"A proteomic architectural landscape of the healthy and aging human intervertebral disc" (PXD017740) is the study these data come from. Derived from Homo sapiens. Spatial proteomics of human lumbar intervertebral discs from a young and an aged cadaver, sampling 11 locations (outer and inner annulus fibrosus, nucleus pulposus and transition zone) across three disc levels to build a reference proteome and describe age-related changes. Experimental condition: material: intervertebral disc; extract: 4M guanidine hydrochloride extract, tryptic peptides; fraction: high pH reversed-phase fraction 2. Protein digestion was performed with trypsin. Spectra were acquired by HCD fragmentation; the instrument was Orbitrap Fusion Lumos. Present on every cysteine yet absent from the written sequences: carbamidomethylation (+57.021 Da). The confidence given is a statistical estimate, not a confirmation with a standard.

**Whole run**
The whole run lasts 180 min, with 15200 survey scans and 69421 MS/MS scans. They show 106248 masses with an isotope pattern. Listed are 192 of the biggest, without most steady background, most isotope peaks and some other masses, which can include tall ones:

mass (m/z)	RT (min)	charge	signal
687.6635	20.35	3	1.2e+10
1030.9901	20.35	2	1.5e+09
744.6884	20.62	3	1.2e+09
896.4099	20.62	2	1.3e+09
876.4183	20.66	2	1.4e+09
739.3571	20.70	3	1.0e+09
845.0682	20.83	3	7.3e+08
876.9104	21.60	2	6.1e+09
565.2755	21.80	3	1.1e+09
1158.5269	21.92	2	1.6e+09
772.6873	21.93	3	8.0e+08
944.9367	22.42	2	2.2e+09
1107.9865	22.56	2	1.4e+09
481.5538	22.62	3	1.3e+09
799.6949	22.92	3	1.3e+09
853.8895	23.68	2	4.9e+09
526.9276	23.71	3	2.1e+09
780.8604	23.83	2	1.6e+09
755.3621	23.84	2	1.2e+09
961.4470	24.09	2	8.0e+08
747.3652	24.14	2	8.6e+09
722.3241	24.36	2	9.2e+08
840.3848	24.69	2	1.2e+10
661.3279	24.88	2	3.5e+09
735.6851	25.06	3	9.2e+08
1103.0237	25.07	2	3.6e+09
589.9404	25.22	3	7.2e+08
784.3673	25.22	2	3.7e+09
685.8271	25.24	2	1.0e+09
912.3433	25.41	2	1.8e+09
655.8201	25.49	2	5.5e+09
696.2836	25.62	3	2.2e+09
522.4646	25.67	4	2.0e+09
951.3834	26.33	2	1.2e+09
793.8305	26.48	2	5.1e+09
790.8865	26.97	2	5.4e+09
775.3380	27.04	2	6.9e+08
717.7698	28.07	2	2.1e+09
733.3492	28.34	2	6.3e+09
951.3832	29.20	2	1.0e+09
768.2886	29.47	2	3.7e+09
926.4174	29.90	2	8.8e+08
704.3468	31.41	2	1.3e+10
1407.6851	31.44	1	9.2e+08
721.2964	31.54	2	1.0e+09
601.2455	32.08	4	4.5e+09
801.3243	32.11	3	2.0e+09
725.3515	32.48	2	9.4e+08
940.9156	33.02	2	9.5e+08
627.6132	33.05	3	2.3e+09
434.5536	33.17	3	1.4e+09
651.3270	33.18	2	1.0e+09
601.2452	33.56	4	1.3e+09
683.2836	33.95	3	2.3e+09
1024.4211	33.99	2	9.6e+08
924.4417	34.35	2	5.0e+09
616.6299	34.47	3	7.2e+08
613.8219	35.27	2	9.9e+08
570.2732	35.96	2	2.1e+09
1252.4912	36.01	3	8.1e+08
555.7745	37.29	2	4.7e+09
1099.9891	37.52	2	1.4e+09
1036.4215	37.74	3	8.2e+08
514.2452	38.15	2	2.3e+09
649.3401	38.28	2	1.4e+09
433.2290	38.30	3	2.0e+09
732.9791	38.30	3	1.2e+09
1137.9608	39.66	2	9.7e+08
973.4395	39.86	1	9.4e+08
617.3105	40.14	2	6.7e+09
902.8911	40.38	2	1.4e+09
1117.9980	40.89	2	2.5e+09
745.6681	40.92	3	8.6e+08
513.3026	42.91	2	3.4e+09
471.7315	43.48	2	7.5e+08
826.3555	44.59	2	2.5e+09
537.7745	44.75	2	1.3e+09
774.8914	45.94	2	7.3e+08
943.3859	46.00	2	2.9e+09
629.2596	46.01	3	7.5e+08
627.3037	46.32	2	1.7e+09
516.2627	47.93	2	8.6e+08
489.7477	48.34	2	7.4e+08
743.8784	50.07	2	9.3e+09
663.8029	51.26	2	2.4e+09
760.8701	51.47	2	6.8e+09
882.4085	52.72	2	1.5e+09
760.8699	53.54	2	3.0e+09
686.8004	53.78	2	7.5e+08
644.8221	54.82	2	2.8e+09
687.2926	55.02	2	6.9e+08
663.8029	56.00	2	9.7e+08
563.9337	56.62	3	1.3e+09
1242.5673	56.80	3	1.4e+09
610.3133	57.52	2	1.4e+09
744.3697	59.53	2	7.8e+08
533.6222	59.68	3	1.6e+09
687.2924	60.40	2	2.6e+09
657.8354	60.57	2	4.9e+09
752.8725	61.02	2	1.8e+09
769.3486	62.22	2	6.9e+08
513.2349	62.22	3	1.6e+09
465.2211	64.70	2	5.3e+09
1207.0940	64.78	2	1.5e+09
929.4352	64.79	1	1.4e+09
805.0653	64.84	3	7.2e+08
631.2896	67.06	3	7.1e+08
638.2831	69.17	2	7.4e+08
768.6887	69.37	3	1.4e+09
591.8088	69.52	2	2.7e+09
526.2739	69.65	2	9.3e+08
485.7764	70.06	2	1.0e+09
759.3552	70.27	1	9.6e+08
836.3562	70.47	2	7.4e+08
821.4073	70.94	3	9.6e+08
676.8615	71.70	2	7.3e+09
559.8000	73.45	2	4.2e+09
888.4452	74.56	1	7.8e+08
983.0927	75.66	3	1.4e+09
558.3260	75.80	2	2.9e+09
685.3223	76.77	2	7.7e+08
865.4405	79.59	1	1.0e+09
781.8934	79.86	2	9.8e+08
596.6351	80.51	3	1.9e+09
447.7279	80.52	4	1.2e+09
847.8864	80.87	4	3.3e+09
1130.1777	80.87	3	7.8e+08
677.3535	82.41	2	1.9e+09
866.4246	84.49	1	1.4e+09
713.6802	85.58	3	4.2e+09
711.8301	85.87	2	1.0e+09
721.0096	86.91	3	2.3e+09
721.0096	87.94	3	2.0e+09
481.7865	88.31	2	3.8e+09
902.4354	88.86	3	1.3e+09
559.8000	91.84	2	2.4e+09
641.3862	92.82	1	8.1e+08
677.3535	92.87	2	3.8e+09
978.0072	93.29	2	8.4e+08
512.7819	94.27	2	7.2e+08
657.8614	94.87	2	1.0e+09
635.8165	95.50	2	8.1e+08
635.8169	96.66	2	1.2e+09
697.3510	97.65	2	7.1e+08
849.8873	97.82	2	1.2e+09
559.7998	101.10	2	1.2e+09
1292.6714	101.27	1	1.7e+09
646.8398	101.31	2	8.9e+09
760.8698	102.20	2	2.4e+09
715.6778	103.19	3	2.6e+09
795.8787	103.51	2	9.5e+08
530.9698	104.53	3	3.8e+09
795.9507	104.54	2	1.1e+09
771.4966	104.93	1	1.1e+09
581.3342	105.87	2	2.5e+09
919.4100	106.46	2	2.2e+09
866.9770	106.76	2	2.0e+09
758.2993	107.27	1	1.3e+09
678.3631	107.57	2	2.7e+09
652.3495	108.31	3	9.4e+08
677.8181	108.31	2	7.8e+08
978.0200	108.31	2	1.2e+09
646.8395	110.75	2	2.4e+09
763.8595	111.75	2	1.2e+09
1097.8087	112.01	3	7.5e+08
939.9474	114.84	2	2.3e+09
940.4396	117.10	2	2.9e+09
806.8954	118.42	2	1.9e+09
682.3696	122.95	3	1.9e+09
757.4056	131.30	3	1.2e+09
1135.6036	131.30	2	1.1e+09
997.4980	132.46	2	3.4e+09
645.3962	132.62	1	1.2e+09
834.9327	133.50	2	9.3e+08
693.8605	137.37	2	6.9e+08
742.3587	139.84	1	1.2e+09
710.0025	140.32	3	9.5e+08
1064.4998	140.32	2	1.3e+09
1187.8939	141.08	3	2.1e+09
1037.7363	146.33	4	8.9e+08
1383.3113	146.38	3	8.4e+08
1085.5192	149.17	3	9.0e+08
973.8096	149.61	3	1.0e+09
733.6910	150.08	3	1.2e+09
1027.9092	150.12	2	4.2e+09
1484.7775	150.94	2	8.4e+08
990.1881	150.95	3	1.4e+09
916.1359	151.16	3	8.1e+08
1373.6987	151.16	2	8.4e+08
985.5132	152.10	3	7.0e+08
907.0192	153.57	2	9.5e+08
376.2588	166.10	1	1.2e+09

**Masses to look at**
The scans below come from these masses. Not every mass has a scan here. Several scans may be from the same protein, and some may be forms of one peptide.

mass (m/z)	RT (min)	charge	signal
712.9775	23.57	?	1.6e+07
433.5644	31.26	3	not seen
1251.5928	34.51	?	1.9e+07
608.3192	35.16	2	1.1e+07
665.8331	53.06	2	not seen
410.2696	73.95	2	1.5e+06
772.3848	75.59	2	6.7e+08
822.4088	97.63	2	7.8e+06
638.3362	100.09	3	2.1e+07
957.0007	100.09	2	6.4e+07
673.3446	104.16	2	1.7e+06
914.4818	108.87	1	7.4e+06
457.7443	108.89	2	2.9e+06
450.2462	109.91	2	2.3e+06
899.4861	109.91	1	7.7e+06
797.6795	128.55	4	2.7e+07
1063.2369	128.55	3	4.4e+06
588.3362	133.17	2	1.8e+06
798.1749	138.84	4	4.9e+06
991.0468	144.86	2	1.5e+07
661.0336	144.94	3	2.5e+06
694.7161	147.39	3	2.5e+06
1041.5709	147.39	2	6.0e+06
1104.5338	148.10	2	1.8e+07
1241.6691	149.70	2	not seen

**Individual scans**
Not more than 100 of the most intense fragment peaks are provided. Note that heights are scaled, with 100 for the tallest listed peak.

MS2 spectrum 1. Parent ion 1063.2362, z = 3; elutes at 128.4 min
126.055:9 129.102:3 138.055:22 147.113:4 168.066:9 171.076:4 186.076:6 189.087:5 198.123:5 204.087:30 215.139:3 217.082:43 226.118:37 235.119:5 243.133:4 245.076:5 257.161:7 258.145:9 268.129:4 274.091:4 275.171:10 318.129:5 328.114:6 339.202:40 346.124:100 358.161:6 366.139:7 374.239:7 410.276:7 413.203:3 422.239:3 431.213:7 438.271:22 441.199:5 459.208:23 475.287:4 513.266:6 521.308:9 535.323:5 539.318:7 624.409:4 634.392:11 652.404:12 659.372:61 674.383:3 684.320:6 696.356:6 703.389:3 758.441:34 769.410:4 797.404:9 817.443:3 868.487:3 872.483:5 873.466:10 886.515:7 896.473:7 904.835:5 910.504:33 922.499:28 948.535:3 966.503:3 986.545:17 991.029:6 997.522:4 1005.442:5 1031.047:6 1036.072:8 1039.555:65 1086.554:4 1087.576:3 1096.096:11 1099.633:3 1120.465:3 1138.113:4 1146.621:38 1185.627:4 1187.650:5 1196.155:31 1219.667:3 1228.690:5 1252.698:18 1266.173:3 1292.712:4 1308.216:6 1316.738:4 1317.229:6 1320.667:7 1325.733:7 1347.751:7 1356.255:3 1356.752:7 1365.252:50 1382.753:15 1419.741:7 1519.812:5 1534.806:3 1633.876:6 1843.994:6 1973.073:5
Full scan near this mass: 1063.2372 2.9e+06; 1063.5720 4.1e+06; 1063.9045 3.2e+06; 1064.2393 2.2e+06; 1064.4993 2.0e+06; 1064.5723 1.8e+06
Peptide call: TDELPQLVTLPHPNLHGPEILDVPSTVQK
Estimated confidence: near certain, 99%
Next best: none found
Fragment ions: 129.102: y1-18, 147.113: y1, 189.087: a2, 198.123: internal-PQ-28, 215.139: internal-TL, 217.082: b2, 226.118: internal-PQ, 235.119: internal-PH, 243.133: internal-EL, 245.076: internal-DE, 257.161: y2-18, 258.145: y2-17, 275.171: y2, 318.129: a3, 328.114: b3-18, 339.202: internal-LPQ, 346.124: b3, 358.161: internal-DEL, 374.239: y3, 431.213: a4, 438.271: internal-PQLV, 441.199: b4-18, 459.208: b4, 475.287: y4, 513.266: internal-PSTVQ, 539.318: internal-PQLVT, 652.404: internal-PQLVTL, 659.372: y6, 684.320: b6, 696.356: internal-PHPNLH, 758.441: y7, 769.410: b14-18^2, 797.404: b7, 873.466: y8, 896.473: b8, 922.499: y17^2, 986.545: y9, 991.029: y18^2, 997.522: b9, 1031.047: y19-17^2, 1039.555: y19^2, 1087.576: y20-17^2, 1096.096: y20^2, 1099.633: y10, 1138.113: y21-17^2, 1146.621: y21^2, 1187.650: y22-17^2, 1196.155: y22^2, 1252.698: y23^2, 1308.216: y24-17^2, 1325.733: y12, 1356.255: y25-18^2, 1356.752: y25-18^2 iso1, 1365.252: y25^2, 1382.753: y13, 1519.812: y14, 1843.994: y17

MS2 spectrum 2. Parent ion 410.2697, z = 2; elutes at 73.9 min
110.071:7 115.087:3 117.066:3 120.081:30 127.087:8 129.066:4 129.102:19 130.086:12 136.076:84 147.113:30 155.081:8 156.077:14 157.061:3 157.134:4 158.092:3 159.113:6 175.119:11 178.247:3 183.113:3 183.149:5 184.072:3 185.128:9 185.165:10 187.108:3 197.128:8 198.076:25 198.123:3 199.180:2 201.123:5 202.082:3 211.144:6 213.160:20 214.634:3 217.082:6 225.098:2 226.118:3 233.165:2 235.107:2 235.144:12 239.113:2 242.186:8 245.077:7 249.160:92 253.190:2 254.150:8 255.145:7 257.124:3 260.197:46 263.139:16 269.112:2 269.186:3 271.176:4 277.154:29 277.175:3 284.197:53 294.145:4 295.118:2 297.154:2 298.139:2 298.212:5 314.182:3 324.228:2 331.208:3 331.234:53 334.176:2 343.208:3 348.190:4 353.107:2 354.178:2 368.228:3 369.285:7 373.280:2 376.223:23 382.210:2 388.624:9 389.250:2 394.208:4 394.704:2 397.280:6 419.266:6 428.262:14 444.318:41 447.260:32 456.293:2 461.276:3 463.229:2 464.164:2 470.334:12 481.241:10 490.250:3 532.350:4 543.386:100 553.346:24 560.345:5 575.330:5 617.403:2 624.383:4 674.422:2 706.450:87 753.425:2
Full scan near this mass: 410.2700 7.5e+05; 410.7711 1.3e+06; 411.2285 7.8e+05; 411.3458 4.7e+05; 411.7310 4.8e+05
Peptide call: IYVIALK
Estimated confidence: near certain, 99%
Next best: none found
Fragment ions: 129.102: y1-18, 130.086: y1-17, 136.076: immonium Y, 147.113: y1, 157.134: internal-IA-28, 185.128: internal-IA, 185.165: internal-VI-28, 213.160: internal-VI, 235.144: internal-YV-28, 242.186: y2-18, 249.160: a2, 260.197: y2, 263.139: internal-YV, 277.154: b2, 284.197: internal-VIA, 298.212: internal-IAL, 331.234: y3, 376.223: b3, 397.280: internal-VIAL, 444.318: y4, 447.260: internal-YVIA, 532.350: a5, 543.386: y5, 560.345: b5, 706.450: y6

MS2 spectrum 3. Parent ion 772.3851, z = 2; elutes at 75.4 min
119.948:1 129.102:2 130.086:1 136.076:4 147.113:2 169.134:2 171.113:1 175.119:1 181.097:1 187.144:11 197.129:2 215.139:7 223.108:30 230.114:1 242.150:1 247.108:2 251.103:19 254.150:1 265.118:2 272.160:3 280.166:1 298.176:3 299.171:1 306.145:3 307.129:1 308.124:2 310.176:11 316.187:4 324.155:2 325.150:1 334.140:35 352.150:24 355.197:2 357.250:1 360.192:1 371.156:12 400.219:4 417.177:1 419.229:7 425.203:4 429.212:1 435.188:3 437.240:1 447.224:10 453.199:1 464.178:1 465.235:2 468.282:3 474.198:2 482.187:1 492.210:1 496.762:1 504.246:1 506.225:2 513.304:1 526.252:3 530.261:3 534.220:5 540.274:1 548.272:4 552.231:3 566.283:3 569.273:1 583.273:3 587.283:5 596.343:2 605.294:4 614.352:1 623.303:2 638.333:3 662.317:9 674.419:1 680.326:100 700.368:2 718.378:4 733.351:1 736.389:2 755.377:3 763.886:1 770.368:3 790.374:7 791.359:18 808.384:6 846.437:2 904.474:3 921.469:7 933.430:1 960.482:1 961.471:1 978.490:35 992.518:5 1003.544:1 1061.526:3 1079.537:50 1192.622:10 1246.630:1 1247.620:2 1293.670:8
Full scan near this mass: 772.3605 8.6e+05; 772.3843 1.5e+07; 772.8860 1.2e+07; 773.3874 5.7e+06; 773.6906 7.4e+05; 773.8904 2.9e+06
Peptide call: SYTITGLQPGTDYK
Estimated confidence: near certain, 99%
Next best: none found
Fragment ions: 129.102: y1-18, 130.086: y1-17, 136.076: immonium Y, 147.113: y1, 171.113: internal-GL, 187.144: internal-TI-28, 197.129: internal-TI-18, 215.139: internal-TI, 223.108: a2, 242.150: internal-LQ, 247.108: internal-YT-18, 251.103: b2, 254.150: internal-ITG-18, 265.118: internal-YT, 272.160: internal-ITG, 298.176: internal-TIT-18, 299.171: internal-GLQ, 310.176: y2, 316.187: internal-TIT, 324.155: a3, 334.140: b3-18, 352.150: b3, 371.156: internal-PGTD, 400.219: internal-TGLQ, 425.203: y3, 437.240: a4, 447.224: b4-18, 465.235: b4, 526.252: y4, 534.220: internal-PGTDY, 540.274: y10^2, 548.272: b5-18, 566.283: b5, 583.273: y5, 605.294: b6-18, 623.303: b6, 638.333: y12-18^2, 662.317: y6-18, 680.326: y6, 718.378: b7-18, 736.389: b7, 790.374: y7-18, 791.359: y7-17, 808.384: y7, 846.437: b8-18, 921.469: y8, 960.482: y9-18, 961.471: y9-17, 978.490: y9, 1061.526: y10-18, 1079.537: y10, 1192.622: y11, 1293.670: y12

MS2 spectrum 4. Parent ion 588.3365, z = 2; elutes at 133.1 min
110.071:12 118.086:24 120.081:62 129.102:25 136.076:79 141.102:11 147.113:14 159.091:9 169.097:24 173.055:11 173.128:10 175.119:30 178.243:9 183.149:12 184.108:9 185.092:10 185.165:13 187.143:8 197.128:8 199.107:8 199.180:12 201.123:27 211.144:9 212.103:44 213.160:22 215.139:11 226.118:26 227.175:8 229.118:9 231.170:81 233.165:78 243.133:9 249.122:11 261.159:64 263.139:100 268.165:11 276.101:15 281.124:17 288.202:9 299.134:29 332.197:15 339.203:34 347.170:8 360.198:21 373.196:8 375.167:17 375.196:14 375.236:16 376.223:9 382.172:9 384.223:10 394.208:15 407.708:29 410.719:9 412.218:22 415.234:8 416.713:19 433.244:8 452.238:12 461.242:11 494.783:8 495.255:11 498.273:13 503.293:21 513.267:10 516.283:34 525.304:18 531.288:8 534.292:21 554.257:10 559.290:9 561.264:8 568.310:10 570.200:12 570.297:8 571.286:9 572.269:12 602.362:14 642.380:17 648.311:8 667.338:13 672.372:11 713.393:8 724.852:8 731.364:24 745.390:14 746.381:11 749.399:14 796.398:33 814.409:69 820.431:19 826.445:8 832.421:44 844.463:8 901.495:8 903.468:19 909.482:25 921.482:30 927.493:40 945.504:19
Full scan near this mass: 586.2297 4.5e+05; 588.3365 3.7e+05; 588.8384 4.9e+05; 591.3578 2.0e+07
Peptide call: FLATTPNSLLV
Estimated confidence: near certain, 99%
Next best: none found
Fragment ions: 118.086: y1, 120.081: immonium F, 213.160: y2-18, 231.170: y2, 233.165: a2, 261.159: b2, 281.124: internal-PNS-18, 299.134: internal-PNS, 332.197: b3, 412.218: internal-PNSL, 415.234: b4-18, 433.244: b4, 516.283: b5-18, 525.304: internal-PNSLL, 534.292: b5, 642.380: y6, 745.390: b7, 814.409: b8-18, 832.421: b8, 927.493: b9-18, 945.504: b9

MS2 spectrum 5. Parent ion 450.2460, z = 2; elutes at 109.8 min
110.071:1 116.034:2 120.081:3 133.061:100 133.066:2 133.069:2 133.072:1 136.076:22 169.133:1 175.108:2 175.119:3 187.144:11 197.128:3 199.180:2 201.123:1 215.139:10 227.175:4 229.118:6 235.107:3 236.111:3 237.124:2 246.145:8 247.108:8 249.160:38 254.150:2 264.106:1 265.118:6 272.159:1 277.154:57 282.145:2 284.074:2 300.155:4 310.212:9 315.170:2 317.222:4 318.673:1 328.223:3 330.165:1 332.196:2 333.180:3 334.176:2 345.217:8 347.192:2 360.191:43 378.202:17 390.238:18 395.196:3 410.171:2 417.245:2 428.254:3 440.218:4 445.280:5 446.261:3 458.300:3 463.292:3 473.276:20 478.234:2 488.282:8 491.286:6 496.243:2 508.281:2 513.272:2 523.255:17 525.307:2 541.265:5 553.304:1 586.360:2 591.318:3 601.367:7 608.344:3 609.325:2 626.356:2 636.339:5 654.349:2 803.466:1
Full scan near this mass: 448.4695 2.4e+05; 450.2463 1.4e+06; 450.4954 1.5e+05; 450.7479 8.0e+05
Peptide call: IYLYTLN
Estimated confidence: very likely, 95%
Next best: none found
Fragment ions: 116.034: y1-17, 133.061: y1, 136.076: immonium Y, 187.144: internal-TL-28, 197.128: internal-TL-18, 215.139: internal-TL, 229.118: y2-17, 237.124: internal-YT-28, 246.145: y2, 247.108: internal-YT-18, 249.160: a2, 265.118: internal-YT, 277.154: b2, 330.165: y3-17, 347.192: y3, 360.191: internal-LYT-18, 378.202: internal-LYT, 390.238: b3, 440.218: internal-YLY, 491.286: internal-LYTL, 525.307: a4, 541.265: internal-YLYT, 553.304: b4, 626.356: a5, 636.339: b5-18, 654.349: b5

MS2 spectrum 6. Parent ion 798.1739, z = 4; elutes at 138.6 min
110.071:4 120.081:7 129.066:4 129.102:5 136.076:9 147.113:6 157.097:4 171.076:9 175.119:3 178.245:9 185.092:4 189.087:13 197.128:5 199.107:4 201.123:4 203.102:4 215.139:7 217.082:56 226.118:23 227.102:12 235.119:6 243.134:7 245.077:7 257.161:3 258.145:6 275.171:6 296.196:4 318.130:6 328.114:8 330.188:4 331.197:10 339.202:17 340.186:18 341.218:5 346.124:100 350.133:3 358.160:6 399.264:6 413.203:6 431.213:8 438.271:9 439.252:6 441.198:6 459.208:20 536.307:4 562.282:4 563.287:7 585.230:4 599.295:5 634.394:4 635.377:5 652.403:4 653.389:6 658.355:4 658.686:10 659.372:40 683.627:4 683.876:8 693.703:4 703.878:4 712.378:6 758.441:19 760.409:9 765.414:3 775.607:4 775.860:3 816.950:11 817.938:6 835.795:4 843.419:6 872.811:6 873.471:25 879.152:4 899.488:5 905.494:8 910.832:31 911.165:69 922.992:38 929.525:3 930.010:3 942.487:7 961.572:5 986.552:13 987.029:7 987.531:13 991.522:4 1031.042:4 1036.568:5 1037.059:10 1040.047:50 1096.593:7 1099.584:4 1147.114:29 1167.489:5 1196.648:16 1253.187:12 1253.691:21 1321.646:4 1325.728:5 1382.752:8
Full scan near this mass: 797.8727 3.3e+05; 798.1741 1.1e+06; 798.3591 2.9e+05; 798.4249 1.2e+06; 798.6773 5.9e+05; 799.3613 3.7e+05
Peptide call: TDELPQLVTLPHPN[Deamidated]LHGPEILDVPSTVQK with an M+1 precursor
Estimated confidence: very likely, 85%
Next best: none found
Fragment ions: 110.071: immonium H, 129.102: y1-18, 147.113: y1, 157.097: internal-PS-28, 185.092: internal-PS, 189.087: a2, 197.128: internal-VP, 199.107: internal-PE-28, 201.123: internal-VT, 215.139: internal-TL, 217.082: b2, 226.118: internal-PQ, 227.102: internal-PE, 235.119: internal-PH, 243.134: internal-EL, 245.077: internal-DE, 257.161: y2-18, 258.145: y2-17, 275.171: y2, 318.130: a3, 328.114: b3-18, 330.188: y6^2, 339.202: internal-LPQ, 340.186: internal-ELP, 341.218: internal-QLV, 346.124: b3, 358.160: internal-DEL, 431.213: a4, 438.271: internal-PQLV, 441.198: b4-18, 459.208: b4, 652.403: internal-PQLVTL, 659.372: y6, 693.703: y19^3, 712.378: b13-18^2, 758.441: y7, 760.409: y14^2, 816.950: y15^2, 835.795: y23^3, 873.471: y8, 910.832: y25^3, 911.165: y25^3 iso1, 922.992: y17^2, 986.552: y9, 991.522: y18^2, 1031.042: y19-18^2, 1040.047: y19^2, 1096.593: y20^2, 1147.114: y21^2, 1196.648: y22^2, 1253.187: y23^2, 1253.691: y23^2 iso1, 1325.728: y12, 1382.752: y13

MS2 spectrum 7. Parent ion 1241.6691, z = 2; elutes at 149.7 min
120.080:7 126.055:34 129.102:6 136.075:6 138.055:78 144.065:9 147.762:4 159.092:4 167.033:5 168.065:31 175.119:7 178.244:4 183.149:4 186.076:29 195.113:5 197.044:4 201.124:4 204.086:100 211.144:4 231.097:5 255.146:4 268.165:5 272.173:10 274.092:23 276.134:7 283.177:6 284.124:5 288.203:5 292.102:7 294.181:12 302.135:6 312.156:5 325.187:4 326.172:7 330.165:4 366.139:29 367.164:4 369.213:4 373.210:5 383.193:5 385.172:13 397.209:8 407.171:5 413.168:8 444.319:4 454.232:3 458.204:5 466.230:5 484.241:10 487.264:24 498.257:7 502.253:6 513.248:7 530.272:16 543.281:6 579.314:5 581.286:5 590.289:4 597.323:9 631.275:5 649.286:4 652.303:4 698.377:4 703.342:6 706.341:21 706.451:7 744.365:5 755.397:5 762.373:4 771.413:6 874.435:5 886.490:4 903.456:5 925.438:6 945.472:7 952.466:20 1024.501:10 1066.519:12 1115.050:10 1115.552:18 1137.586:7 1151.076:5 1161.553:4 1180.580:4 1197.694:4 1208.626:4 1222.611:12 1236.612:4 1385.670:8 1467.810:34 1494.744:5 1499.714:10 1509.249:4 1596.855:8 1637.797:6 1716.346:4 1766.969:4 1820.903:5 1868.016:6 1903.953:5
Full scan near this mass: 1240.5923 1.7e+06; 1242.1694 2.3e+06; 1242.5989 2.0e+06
Peptide call: VTEATITGLEPGTEYTIYVIALK
Estimated confidence: very likely, 90%
Next best: none found
Fragment ions: 129.102: y1-18, 136.075: immonium Y, 201.124: b2, 312.156: b3-18, 330.165: b3, 383.193: b4-18, 444.319: y4, 484.241: b5-18, 502.253: b5, 597.323: b6-18, 698.377: b7-18, 706.451: y6, 755.397: b8-18, 886.490: b9, 1467.810: y13, 1596.855: y14, 1766.969: y16, 1868.016: y17

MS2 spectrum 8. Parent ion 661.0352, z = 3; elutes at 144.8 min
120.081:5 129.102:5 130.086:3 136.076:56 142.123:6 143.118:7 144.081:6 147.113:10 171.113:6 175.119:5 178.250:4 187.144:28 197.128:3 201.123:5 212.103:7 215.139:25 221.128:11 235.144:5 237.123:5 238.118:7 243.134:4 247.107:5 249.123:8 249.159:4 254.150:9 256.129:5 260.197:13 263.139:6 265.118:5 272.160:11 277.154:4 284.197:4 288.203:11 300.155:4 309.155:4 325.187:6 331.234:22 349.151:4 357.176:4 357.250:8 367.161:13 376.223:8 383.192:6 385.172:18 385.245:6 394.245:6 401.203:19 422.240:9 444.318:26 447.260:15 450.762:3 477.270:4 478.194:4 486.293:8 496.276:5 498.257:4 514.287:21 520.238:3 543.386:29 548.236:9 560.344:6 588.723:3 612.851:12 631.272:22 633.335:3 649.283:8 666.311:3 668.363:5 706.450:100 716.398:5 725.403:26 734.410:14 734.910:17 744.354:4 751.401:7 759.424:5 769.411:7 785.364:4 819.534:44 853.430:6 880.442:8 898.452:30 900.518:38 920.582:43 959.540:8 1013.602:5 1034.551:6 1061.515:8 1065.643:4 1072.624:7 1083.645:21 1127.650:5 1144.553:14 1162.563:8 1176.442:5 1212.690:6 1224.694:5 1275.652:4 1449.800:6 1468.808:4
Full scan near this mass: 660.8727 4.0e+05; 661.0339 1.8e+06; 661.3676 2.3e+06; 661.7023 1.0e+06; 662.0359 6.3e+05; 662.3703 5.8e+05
Against scan 7, this peptide measures about 501.24 Da lighter. Shared peaks include that scan's y4 and y6. Shifted by that mass: that scan's b9 to 385.245 (b4 here).
Peptide call: ITGLEPGTEYTIYVIALK
Estimated confidence: near certain, 99%
Next best: none found
Fragment ions: 129.102: y1-18, 130.086: y1-17, 136.076: immonium Y, 143.118: internal-GL-28, 147.113: y1, 171.113: internal-GL, 187.144: a2, 197.128: b2-18, 215.139: b2, 235.144: internal-YV-28, 237.123: internal-YT-28, 238.118: internal-PGT-18, 243.134: internal-LE, 247.107: internal-YT-18, 249.159: internal-IY-28, 254.150: b3-18, 256.129: internal-PGT, 260.197: y2, 263.139: internal-YV, 265.118: internal-YT, 272.160: b3, 277.154: internal-IY, 284.197: internal-VIA, 300.155: internal-GLE, 331.234: y3, 357.250: a4, 376.223: internal-IYV, 385.172: internal-EPGT, 385.245: b4, 401.203: internal-TGLE, 444.318: y4, 447.260: internal-YVIA, 477.270: internal-TIYV, 486.293: a5, 496.276: b5-18, 514.287: b5, 543.386: y5, 548.236: internal-PGTEY, 649.283: internal-PGTEYT, 668.363: b7, 706.450: y6, 725.403: y13-18^2, 734.410: y13^2, 734.910: y13^2 iso1, 751.401: b8-18, 769.411: b8, 819.534: y7, 880.442: b9-18, 898.452: b9, 920.582: y8, 1061.515: b10, 1065.643: y9-18, 1083.645: y9, 1144.553: b11-18, 1162.563: b11, 1212.690: y10, 1275.652: b12, 1449.800: y13-18

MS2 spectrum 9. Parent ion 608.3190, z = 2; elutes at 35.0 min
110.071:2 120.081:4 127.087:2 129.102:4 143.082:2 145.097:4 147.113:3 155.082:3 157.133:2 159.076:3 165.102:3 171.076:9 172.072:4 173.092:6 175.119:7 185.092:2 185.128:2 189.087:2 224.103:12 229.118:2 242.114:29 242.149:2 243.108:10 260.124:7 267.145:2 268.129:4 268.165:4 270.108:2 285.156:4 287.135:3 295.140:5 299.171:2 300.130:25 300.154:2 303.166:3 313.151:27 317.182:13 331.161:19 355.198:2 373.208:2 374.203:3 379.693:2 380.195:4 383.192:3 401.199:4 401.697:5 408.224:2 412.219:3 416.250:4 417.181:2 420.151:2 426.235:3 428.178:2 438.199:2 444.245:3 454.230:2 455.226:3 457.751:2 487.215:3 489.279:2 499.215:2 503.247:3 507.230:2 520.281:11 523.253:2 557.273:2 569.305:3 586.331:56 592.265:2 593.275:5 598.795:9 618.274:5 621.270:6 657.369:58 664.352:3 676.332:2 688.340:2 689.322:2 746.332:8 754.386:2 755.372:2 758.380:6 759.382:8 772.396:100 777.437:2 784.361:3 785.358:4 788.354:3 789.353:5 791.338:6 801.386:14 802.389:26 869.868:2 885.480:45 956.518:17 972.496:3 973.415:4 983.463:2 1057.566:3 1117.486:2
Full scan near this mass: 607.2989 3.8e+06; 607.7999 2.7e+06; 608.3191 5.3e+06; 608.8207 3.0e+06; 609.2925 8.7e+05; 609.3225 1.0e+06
Peptide call: ASTAIDAPSNLR
Estimated confidence: near certain, 99%
Next best: none found
Fragment ions: 145.097: internal-TA-28, 155.082: internal-TA-18, 157.133: internal-AI-28, 159.076: b2, 171.076: internal-ST-18, 173.092: internal-TA, 175.119: y1, 185.092: internal-PS, 185.128: internal-AI, 189.087: internal-ST, 229.118: internal-ID, 242.114: b3-18, 260.124: b3, 300.154: internal-AID, 303.166: a4, 313.151: b4-18, 331.161: b4, 373.208: internal-STAI, 412.219: internal-PSNL, 416.250: a5, 426.235: b5-18, 444.245: b5, 489.279: y4, 520.281: y10-18^2, 569.305: y5-17, 586.331: y5, 657.369: y6, 754.386: y7-18, 755.372: y7-17, 772.396: y7, 885.480: y8, 956.518: y9, 1057.566: y10

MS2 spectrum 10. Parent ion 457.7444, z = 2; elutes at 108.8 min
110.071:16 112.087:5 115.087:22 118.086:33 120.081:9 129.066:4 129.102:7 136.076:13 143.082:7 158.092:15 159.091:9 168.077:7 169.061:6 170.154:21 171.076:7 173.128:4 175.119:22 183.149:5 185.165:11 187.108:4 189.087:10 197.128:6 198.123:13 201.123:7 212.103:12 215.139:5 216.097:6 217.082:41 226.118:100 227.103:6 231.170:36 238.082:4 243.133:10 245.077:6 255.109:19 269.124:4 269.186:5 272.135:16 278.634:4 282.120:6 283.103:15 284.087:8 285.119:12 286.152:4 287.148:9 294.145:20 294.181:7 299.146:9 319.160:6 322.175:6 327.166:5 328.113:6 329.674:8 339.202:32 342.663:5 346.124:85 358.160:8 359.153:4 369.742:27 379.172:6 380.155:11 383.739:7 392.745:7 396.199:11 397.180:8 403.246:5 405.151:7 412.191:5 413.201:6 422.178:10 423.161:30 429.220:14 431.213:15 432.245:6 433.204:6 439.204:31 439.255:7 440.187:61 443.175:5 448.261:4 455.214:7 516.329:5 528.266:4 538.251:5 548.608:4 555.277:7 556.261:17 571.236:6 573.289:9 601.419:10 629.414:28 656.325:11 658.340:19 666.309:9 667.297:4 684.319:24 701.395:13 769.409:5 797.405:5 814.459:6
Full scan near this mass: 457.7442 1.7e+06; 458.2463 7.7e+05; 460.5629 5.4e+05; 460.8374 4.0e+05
Relative to scan 1, this peptide measures about 2273.21 Da lighter. The peaks in common include scan 1's b2, b3, b6 and b7.
Peptide call: TDELPQLV
Estimated confidence: very likely, 95%
Next best: none found
Fragment ions: 118.086: y1, 189.087: a2, 217.082: b2, 231.170: y2, 328.113: b3-18, 339.202: internal-LPQ, 346.124: b3, 358.160: internal-DEL, 439.255: y4-17, 455.214: internal-DELP, 528.266: a5, 538.251: b5-18, 556.261: b5, 656.325: a6, 666.309: b6-18, 667.297: b6-17, 684.319: b6, 769.409: a7, 797.405: b7

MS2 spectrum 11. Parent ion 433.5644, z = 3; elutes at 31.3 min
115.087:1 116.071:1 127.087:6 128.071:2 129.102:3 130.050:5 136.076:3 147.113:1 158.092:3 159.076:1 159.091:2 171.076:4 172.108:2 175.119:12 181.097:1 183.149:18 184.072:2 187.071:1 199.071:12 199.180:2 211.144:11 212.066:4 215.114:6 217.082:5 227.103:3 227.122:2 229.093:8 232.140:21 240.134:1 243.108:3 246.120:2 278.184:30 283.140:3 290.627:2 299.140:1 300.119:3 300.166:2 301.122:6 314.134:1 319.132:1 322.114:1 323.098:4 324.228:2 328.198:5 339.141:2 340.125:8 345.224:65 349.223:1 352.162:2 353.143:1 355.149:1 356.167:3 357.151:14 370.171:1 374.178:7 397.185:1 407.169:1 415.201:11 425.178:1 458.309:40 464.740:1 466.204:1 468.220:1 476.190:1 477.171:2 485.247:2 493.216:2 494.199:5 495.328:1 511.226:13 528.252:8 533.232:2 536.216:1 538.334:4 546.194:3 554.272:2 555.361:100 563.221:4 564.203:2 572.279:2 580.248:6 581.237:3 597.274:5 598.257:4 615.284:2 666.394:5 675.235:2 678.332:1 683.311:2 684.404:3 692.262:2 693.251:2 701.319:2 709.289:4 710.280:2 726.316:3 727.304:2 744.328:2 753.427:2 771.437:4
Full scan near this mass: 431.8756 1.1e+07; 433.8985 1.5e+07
Peptide call: NNQK[Carbamyl]SEPLIGR
Estimated confidence: very likely, 90%
Next best: none found
Fragment ions: 158.092: y1-17, 175.119: y1, 183.149: internal-PL-28, 199.071: internal-SE-18, 211.144: internal-PL, 212.066: b2-17, 215.114: y2-17, 217.082: internal-SE, 227.103: internal-EP, 229.093: b2, 232.140: y2, 243.108: internal-NQ, 278.184: y5^2, 299.140: b5-18^2, 300.166: internal-QK[Carbamyl], 314.134: internal-SEP, 324.228: internal-PLI, 328.198: y3-17, 339.141: b3-18, 340.125: b3-17, 345.224: y3, 357.151: b3, 458.309: y4, 511.226: b4-17, 528.252: b4, 538.334: y5-17, 554.272: b10-17^2, 555.361: y5, 597.274: b5-18, 598.257: b5-17, 615.284: b5, 666.394: y6-18, 684.404: y6, 726.316: b6-18, 727.304: b6-17, 744.328: b6, 753.427: y7-18, 771.437: y7

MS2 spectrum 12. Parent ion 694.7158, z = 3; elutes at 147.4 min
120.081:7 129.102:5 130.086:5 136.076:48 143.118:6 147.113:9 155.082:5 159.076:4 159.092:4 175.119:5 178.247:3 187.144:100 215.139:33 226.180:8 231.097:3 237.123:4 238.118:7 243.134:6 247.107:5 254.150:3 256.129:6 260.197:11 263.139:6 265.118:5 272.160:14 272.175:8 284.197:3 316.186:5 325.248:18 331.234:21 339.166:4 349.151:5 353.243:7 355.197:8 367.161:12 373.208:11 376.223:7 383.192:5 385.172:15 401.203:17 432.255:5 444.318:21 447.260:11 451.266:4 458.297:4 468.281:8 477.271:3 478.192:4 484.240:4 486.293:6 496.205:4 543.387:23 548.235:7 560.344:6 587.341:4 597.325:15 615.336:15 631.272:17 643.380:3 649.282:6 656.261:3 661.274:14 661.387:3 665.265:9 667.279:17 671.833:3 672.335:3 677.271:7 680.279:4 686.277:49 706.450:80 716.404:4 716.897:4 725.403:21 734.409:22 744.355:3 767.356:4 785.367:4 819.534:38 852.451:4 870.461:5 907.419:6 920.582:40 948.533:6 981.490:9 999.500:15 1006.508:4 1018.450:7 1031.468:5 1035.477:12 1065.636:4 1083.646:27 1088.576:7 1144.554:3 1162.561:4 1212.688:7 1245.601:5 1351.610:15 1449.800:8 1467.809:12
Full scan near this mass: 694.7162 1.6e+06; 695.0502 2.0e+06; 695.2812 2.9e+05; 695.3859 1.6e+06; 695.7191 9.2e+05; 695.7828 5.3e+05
Against scan 8, this peptide measures about 101.04 Da heavier. Recurring here: that scan's y4, y5, y6, y7, y8, y9, y10 and y13^2. Shifted by that mass: that scan's b2 to 316.186 (b3 here), b3 to 373.208 (b4 here), b4 to 486.293 (b5 here), b5 to 615.336 (b6 here), b8 to 870.461 (b9 here).
Peptide call: TITGLEPGTEYTIYVIALK
Estimated confidence: near certain, 99%
Next best: none found
Fragment ions: 129.102: y1-18, 130.086: y1-17, 136.076: immonium Y, 147.113: y1, 155.082: internal-PG, 159.076: internal-TG, 187.144: a2, 215.139: b2, 231.097: internal-TE, 237.123: internal-YT-28, 238.118: internal-PGT-18, 243.134: internal-LE, 247.107: internal-YT-18, 254.150: internal-ITG-18, 256.129: internal-PGT, 260.197: y2, 263.139: internal-YV, 265.118: internal-YT, 272.160: internal-ITG, 284.197: internal-VIA, 316.186: b3, 331.234: y3, 355.197: b4-18, 373.208: b4, 376.223: internal-IYV, 385.172: internal-EPGT, 401.203: internal-TGLE, 444.318: y4, 447.260: internal-YVIA, 458.297: a5, 468.281: b5-18, 477.271: internal-TIYV, 486.293: b5, 543.387: y5, 548.235: internal-PGTEY, 587.341: a6, 597.325: b6-18, 615.336: b6, 649.282: internal-PGTEYT, 706.450: y6, 725.403: y13-18^2, 734.409: y13^2, 819.534: y7, 852.451: b9-18, 870.461: b9, 920.582: y8, 981.490: b10-18, 999.500: b10, 1065.636: y9-18, 1083.646: y9, 1144.554: b11-18, 1162.561: b11, 1212.688: y10, 1245.601: b12-18, 1449.800: y13-18, 1467.809: y13

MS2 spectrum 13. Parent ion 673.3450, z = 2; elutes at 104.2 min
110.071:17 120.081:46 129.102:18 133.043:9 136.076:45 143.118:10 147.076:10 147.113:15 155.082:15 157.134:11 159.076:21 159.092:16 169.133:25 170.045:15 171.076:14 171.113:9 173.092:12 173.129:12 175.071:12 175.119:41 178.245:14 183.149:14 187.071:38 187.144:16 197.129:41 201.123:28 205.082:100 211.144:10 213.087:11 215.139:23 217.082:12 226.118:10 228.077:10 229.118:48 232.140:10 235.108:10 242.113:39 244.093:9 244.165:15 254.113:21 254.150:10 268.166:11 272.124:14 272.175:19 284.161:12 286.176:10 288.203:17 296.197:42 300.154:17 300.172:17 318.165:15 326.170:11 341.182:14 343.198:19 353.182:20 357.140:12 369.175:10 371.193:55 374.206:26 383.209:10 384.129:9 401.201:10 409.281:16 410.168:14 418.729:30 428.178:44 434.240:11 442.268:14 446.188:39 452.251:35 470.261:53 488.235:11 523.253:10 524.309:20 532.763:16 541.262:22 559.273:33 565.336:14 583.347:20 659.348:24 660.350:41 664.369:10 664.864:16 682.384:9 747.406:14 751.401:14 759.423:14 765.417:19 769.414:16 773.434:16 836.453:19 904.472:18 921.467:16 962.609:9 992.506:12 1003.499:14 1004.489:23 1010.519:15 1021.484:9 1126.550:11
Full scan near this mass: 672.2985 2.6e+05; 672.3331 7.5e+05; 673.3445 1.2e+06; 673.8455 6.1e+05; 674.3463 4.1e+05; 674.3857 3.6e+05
Peptide call: SSPVVIDASTAIDA
Estimated confidence: near certain, 99%
Next best: none found
Fragment ions: 147.076: a2, 175.071: b2, 187.071: y2-18, 205.082: y2, 254.113: b3-18, 268.166: internal-TAI-18, 272.124: b3, 284.161: internal-SPV, 286.176: internal-TAI, 296.197: internal-PVV, 300.154: y3-18, 318.165: y3, 343.198: a4, 353.182: b4-18, 371.193: b4, 401.201: internal-TAID, 409.281: internal-PVVI, 442.268: a5, 452.251: b5-18, 470.261: b5, 524.309: internal-PVVID, 559.273: y6-18, 565.336: b6-18, 583.347: b6, 751.401: b8-18, 769.414: b8, 1010.519: b11-18

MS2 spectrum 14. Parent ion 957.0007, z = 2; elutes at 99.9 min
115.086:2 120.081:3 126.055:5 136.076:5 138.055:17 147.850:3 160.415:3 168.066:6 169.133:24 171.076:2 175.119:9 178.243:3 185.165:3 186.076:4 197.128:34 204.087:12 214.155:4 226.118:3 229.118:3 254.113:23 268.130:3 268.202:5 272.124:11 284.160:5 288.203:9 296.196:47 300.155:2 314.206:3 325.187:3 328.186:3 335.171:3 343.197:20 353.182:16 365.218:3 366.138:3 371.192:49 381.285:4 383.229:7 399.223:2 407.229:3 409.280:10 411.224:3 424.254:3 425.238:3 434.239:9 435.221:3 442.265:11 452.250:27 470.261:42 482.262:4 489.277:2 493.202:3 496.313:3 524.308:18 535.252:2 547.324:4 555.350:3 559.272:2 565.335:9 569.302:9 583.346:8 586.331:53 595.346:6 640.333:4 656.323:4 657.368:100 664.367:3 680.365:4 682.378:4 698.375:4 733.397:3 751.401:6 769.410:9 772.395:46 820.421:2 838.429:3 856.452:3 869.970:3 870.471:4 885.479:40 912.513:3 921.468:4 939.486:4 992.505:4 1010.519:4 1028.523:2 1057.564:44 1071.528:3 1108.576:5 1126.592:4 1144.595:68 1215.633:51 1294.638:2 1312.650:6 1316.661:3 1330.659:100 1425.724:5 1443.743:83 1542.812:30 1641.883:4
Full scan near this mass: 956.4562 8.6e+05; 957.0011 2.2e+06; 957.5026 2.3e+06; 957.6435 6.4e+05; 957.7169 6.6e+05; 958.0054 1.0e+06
Compared with scan 13, the neutral mass is about 567.31 Da heavier. Shared peaks include that scan's b3, b4, b5, b6 and b8. Moved by the same mass: scan 13's y2 to 772.395 (y7 here), y3 to 885.479 (y8 here).
Peptide call: SSPVVIDASTAIDAPSNLR
Estimated confidence: near certain, 99%
Next best: none found
Fragment ions: 169.133: internal-PV-28, 175.119: y1, 197.128: internal-PV, 229.118: internal-ID, 254.113: b3-18, 272.124: b3, 284.160: internal-SPV, 288.203: y2, 296.196: internal-PVV, 300.155: internal-IDA, 328.186: internal-VID, 343.197: a4, 353.182: b4-18, 371.192: b4, 383.229: internal-SPVV, 399.223: internal-VIDA, 409.280: internal-PVVI, 442.265: a5, 452.250: b5-18, 470.261: b5, 489.277: y4, 524.308: internal-PVVID, 555.350: a6, 565.335: b6-18, 569.302: y5-17, 583.346: b6, 586.331: y5, 595.346: internal-PVVIDA, 657.368: y6, 680.365: b7-18, 698.375: b7, 751.401: b8-18, 769.410: b8, 772.395: y7, 838.429: b9-18, 869.970: y17^2, 870.471: y17^2 iso1, 885.479: y8, 939.486: b10-18, 1010.519: b11-18, 1028.523: b11, 1057.564: y10, 1126.592: y11-18, 1144.595: y11, 1215.633: y12, 1312.650: y13-18, 1330.659: y13, 1425.724: y14-18, 1443.743: y14, 1542.812: y15, 1641.883: y16

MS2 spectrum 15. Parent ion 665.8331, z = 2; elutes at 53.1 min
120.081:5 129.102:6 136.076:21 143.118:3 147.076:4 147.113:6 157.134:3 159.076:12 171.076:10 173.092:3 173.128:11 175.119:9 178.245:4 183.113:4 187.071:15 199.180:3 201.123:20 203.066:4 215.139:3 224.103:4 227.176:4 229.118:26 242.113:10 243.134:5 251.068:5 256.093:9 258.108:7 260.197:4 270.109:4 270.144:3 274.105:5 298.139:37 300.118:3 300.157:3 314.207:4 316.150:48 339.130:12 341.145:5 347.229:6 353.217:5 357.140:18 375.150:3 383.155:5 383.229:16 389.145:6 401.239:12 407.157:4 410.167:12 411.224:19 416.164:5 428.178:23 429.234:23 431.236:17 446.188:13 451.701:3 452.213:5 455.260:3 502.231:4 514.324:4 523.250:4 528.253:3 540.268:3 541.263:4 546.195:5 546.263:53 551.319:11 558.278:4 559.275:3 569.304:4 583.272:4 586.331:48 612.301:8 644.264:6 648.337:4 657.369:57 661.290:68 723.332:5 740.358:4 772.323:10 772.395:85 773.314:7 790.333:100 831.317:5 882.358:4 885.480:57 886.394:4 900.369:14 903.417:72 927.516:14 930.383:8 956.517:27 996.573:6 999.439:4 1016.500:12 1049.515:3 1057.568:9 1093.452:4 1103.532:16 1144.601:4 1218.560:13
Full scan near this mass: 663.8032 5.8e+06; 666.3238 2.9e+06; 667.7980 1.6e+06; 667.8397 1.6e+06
Compared with scan 9, the neutral mass is about 115.03 Da heavier. Shared peaks include scan 9's y1, y5, y6, y7, y8, y9 and y10. Moved by the same mass: that scan's b2 to 274.105 (b3 here), b3 to 375.150 (b4 here), b4 to 446.188 (b5 here), b5 to 559.275 (b6 here).
Peptide call: DASTAIDAPSNLR
Estimated confidence: near certain, 99%
Next best: none found
Fragment ions: 159.076: a2, 175.119: y1, 187.071: b2, 256.093: b3-18, 274.105: b3, 300.157: internal-AID, 357.140: b4-18, 375.150: b4, 428.178: b5-18, 446.188: b5, 541.263: b6-18, 559.275: b6, 569.304: y5-17, 586.331: y5, 657.369: y6, 772.395: y7, 885.480: y8, 956.517: y9, 1057.568: y10, 1144.601: y11

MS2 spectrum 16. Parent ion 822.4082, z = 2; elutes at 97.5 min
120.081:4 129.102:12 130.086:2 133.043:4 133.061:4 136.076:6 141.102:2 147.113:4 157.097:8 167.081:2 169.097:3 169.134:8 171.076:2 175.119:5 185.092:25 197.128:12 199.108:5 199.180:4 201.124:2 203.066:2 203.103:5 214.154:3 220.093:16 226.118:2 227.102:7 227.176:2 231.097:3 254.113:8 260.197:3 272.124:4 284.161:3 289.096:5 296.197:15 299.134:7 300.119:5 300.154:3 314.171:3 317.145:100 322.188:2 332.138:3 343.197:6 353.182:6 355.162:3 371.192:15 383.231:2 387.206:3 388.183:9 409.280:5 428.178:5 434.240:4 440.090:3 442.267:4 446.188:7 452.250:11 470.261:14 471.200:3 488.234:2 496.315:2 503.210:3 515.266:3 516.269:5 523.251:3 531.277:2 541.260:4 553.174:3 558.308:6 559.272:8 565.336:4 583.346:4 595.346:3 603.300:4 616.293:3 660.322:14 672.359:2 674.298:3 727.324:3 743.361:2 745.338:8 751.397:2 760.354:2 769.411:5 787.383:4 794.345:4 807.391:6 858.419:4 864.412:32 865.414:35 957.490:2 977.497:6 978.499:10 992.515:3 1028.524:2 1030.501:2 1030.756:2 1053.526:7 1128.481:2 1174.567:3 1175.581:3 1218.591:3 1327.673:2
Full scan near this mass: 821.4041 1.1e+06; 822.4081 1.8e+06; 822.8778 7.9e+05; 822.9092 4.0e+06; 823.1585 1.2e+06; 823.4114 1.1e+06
Against scan 14, this peptide measures about 269.19 Da lighter. Recurring here: scan 14's b3, b4, b5, b6, b8 and b11. Moved by the same mass: scan 14's y4 to 220.093 (y2 here), y5 to 317.145 (y3 here), y6 to 388.183 (y4 here), y7 to 503.210 (y5 here), y8 to 616.293 (y6 here).
Peptide call: SSPVVIDASTAIDAPSN
Estimated confidence: near certain, 98%
Next best: none found
Fragment ions: 133.061: y1, 203.066: y2-17, 220.093: y2, 254.113: b3-18, 272.124: b3, 284.161: internal-SPV, 296.197: internal-PVV, 299.134: y3-18, 300.119: y3-17, 300.154: internal-IDA, 317.145: y3, 343.197: a4, 353.182: b4-18, 371.192: b4, 383.231: internal-SPVV, 388.183: y4, 409.280: internal-PVVI, 442.267: a5, 452.250: b5-18, 470.261: b5, 503.210: y5, 565.336: b6-18, 583.346: b6, 595.346: internal-PVVIDA, 616.293: y6, 751.397: b8-18, 769.411: b8, 957.490: b10, 1028.524: b11, 1174.567: y12, 1175.581: y12 iso1, 1327.673: b14

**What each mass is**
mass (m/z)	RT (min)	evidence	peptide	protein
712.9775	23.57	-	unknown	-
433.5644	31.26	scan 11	NNQK[Carbamyl]SEPLIGR	FN1
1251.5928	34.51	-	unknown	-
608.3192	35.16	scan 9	ASTAIDAPSNLR	FN1
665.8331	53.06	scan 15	DASTAIDAPSNLR	FN1
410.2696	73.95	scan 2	IYVIALK	FN1
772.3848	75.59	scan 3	SYTITGLQPGTDYK	FN1
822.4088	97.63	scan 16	SSPVVIDASTAIDAPSN	FN1
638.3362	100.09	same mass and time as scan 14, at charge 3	SSPVVIDASTAIDAPSNLR	FN1
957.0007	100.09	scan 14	SSPVVIDASTAIDAPSNLR	FN1
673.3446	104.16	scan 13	SSPVVIDASTAIDA	FN1
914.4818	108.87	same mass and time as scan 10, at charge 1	TDELPQLV	FN1
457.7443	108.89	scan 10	TDELPQLV	FN1
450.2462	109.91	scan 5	IYLYTLN	FN1
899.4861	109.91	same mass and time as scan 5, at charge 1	IYLYTLN	FN1
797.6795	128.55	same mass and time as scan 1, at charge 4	TDELPQLVTLPHPNLHGPEILDVPSTVQK	FN1
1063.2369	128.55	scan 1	TDELPQLVTLPHPNLHGPEILDVPSTVQK	FN1
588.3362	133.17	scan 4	FLATTPNSLLV	FN1
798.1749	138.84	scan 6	TDELPQLVTLPHPN[Deamidated]LHGPEILDVPSTVQK with an M+1 precursor	FN1
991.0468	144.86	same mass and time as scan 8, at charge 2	ITGLEPGTEYTIYVIALK	FN1
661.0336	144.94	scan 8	ITGLEPGTEYTIYVIALK	FN1
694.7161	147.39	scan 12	TITGLEPGTEYTIYVIALK	FN1
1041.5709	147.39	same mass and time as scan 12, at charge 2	TITGLEPGTEYTIYVIALK	FN1
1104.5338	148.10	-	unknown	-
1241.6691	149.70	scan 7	VTEATITGLEPGTEYTIYVIALK	FN1

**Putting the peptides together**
- Scans 1, 2, 3, 4, 5, 6, 7, 8, 9, 10, 11, 12, 13, 14, 15 and 16: 15 peptides of Fibronectin (FN1, P02751). These scans cover residues 1958-1978, 1983-2012, 2046-2079 and 2082-2110 of its 2477 residues.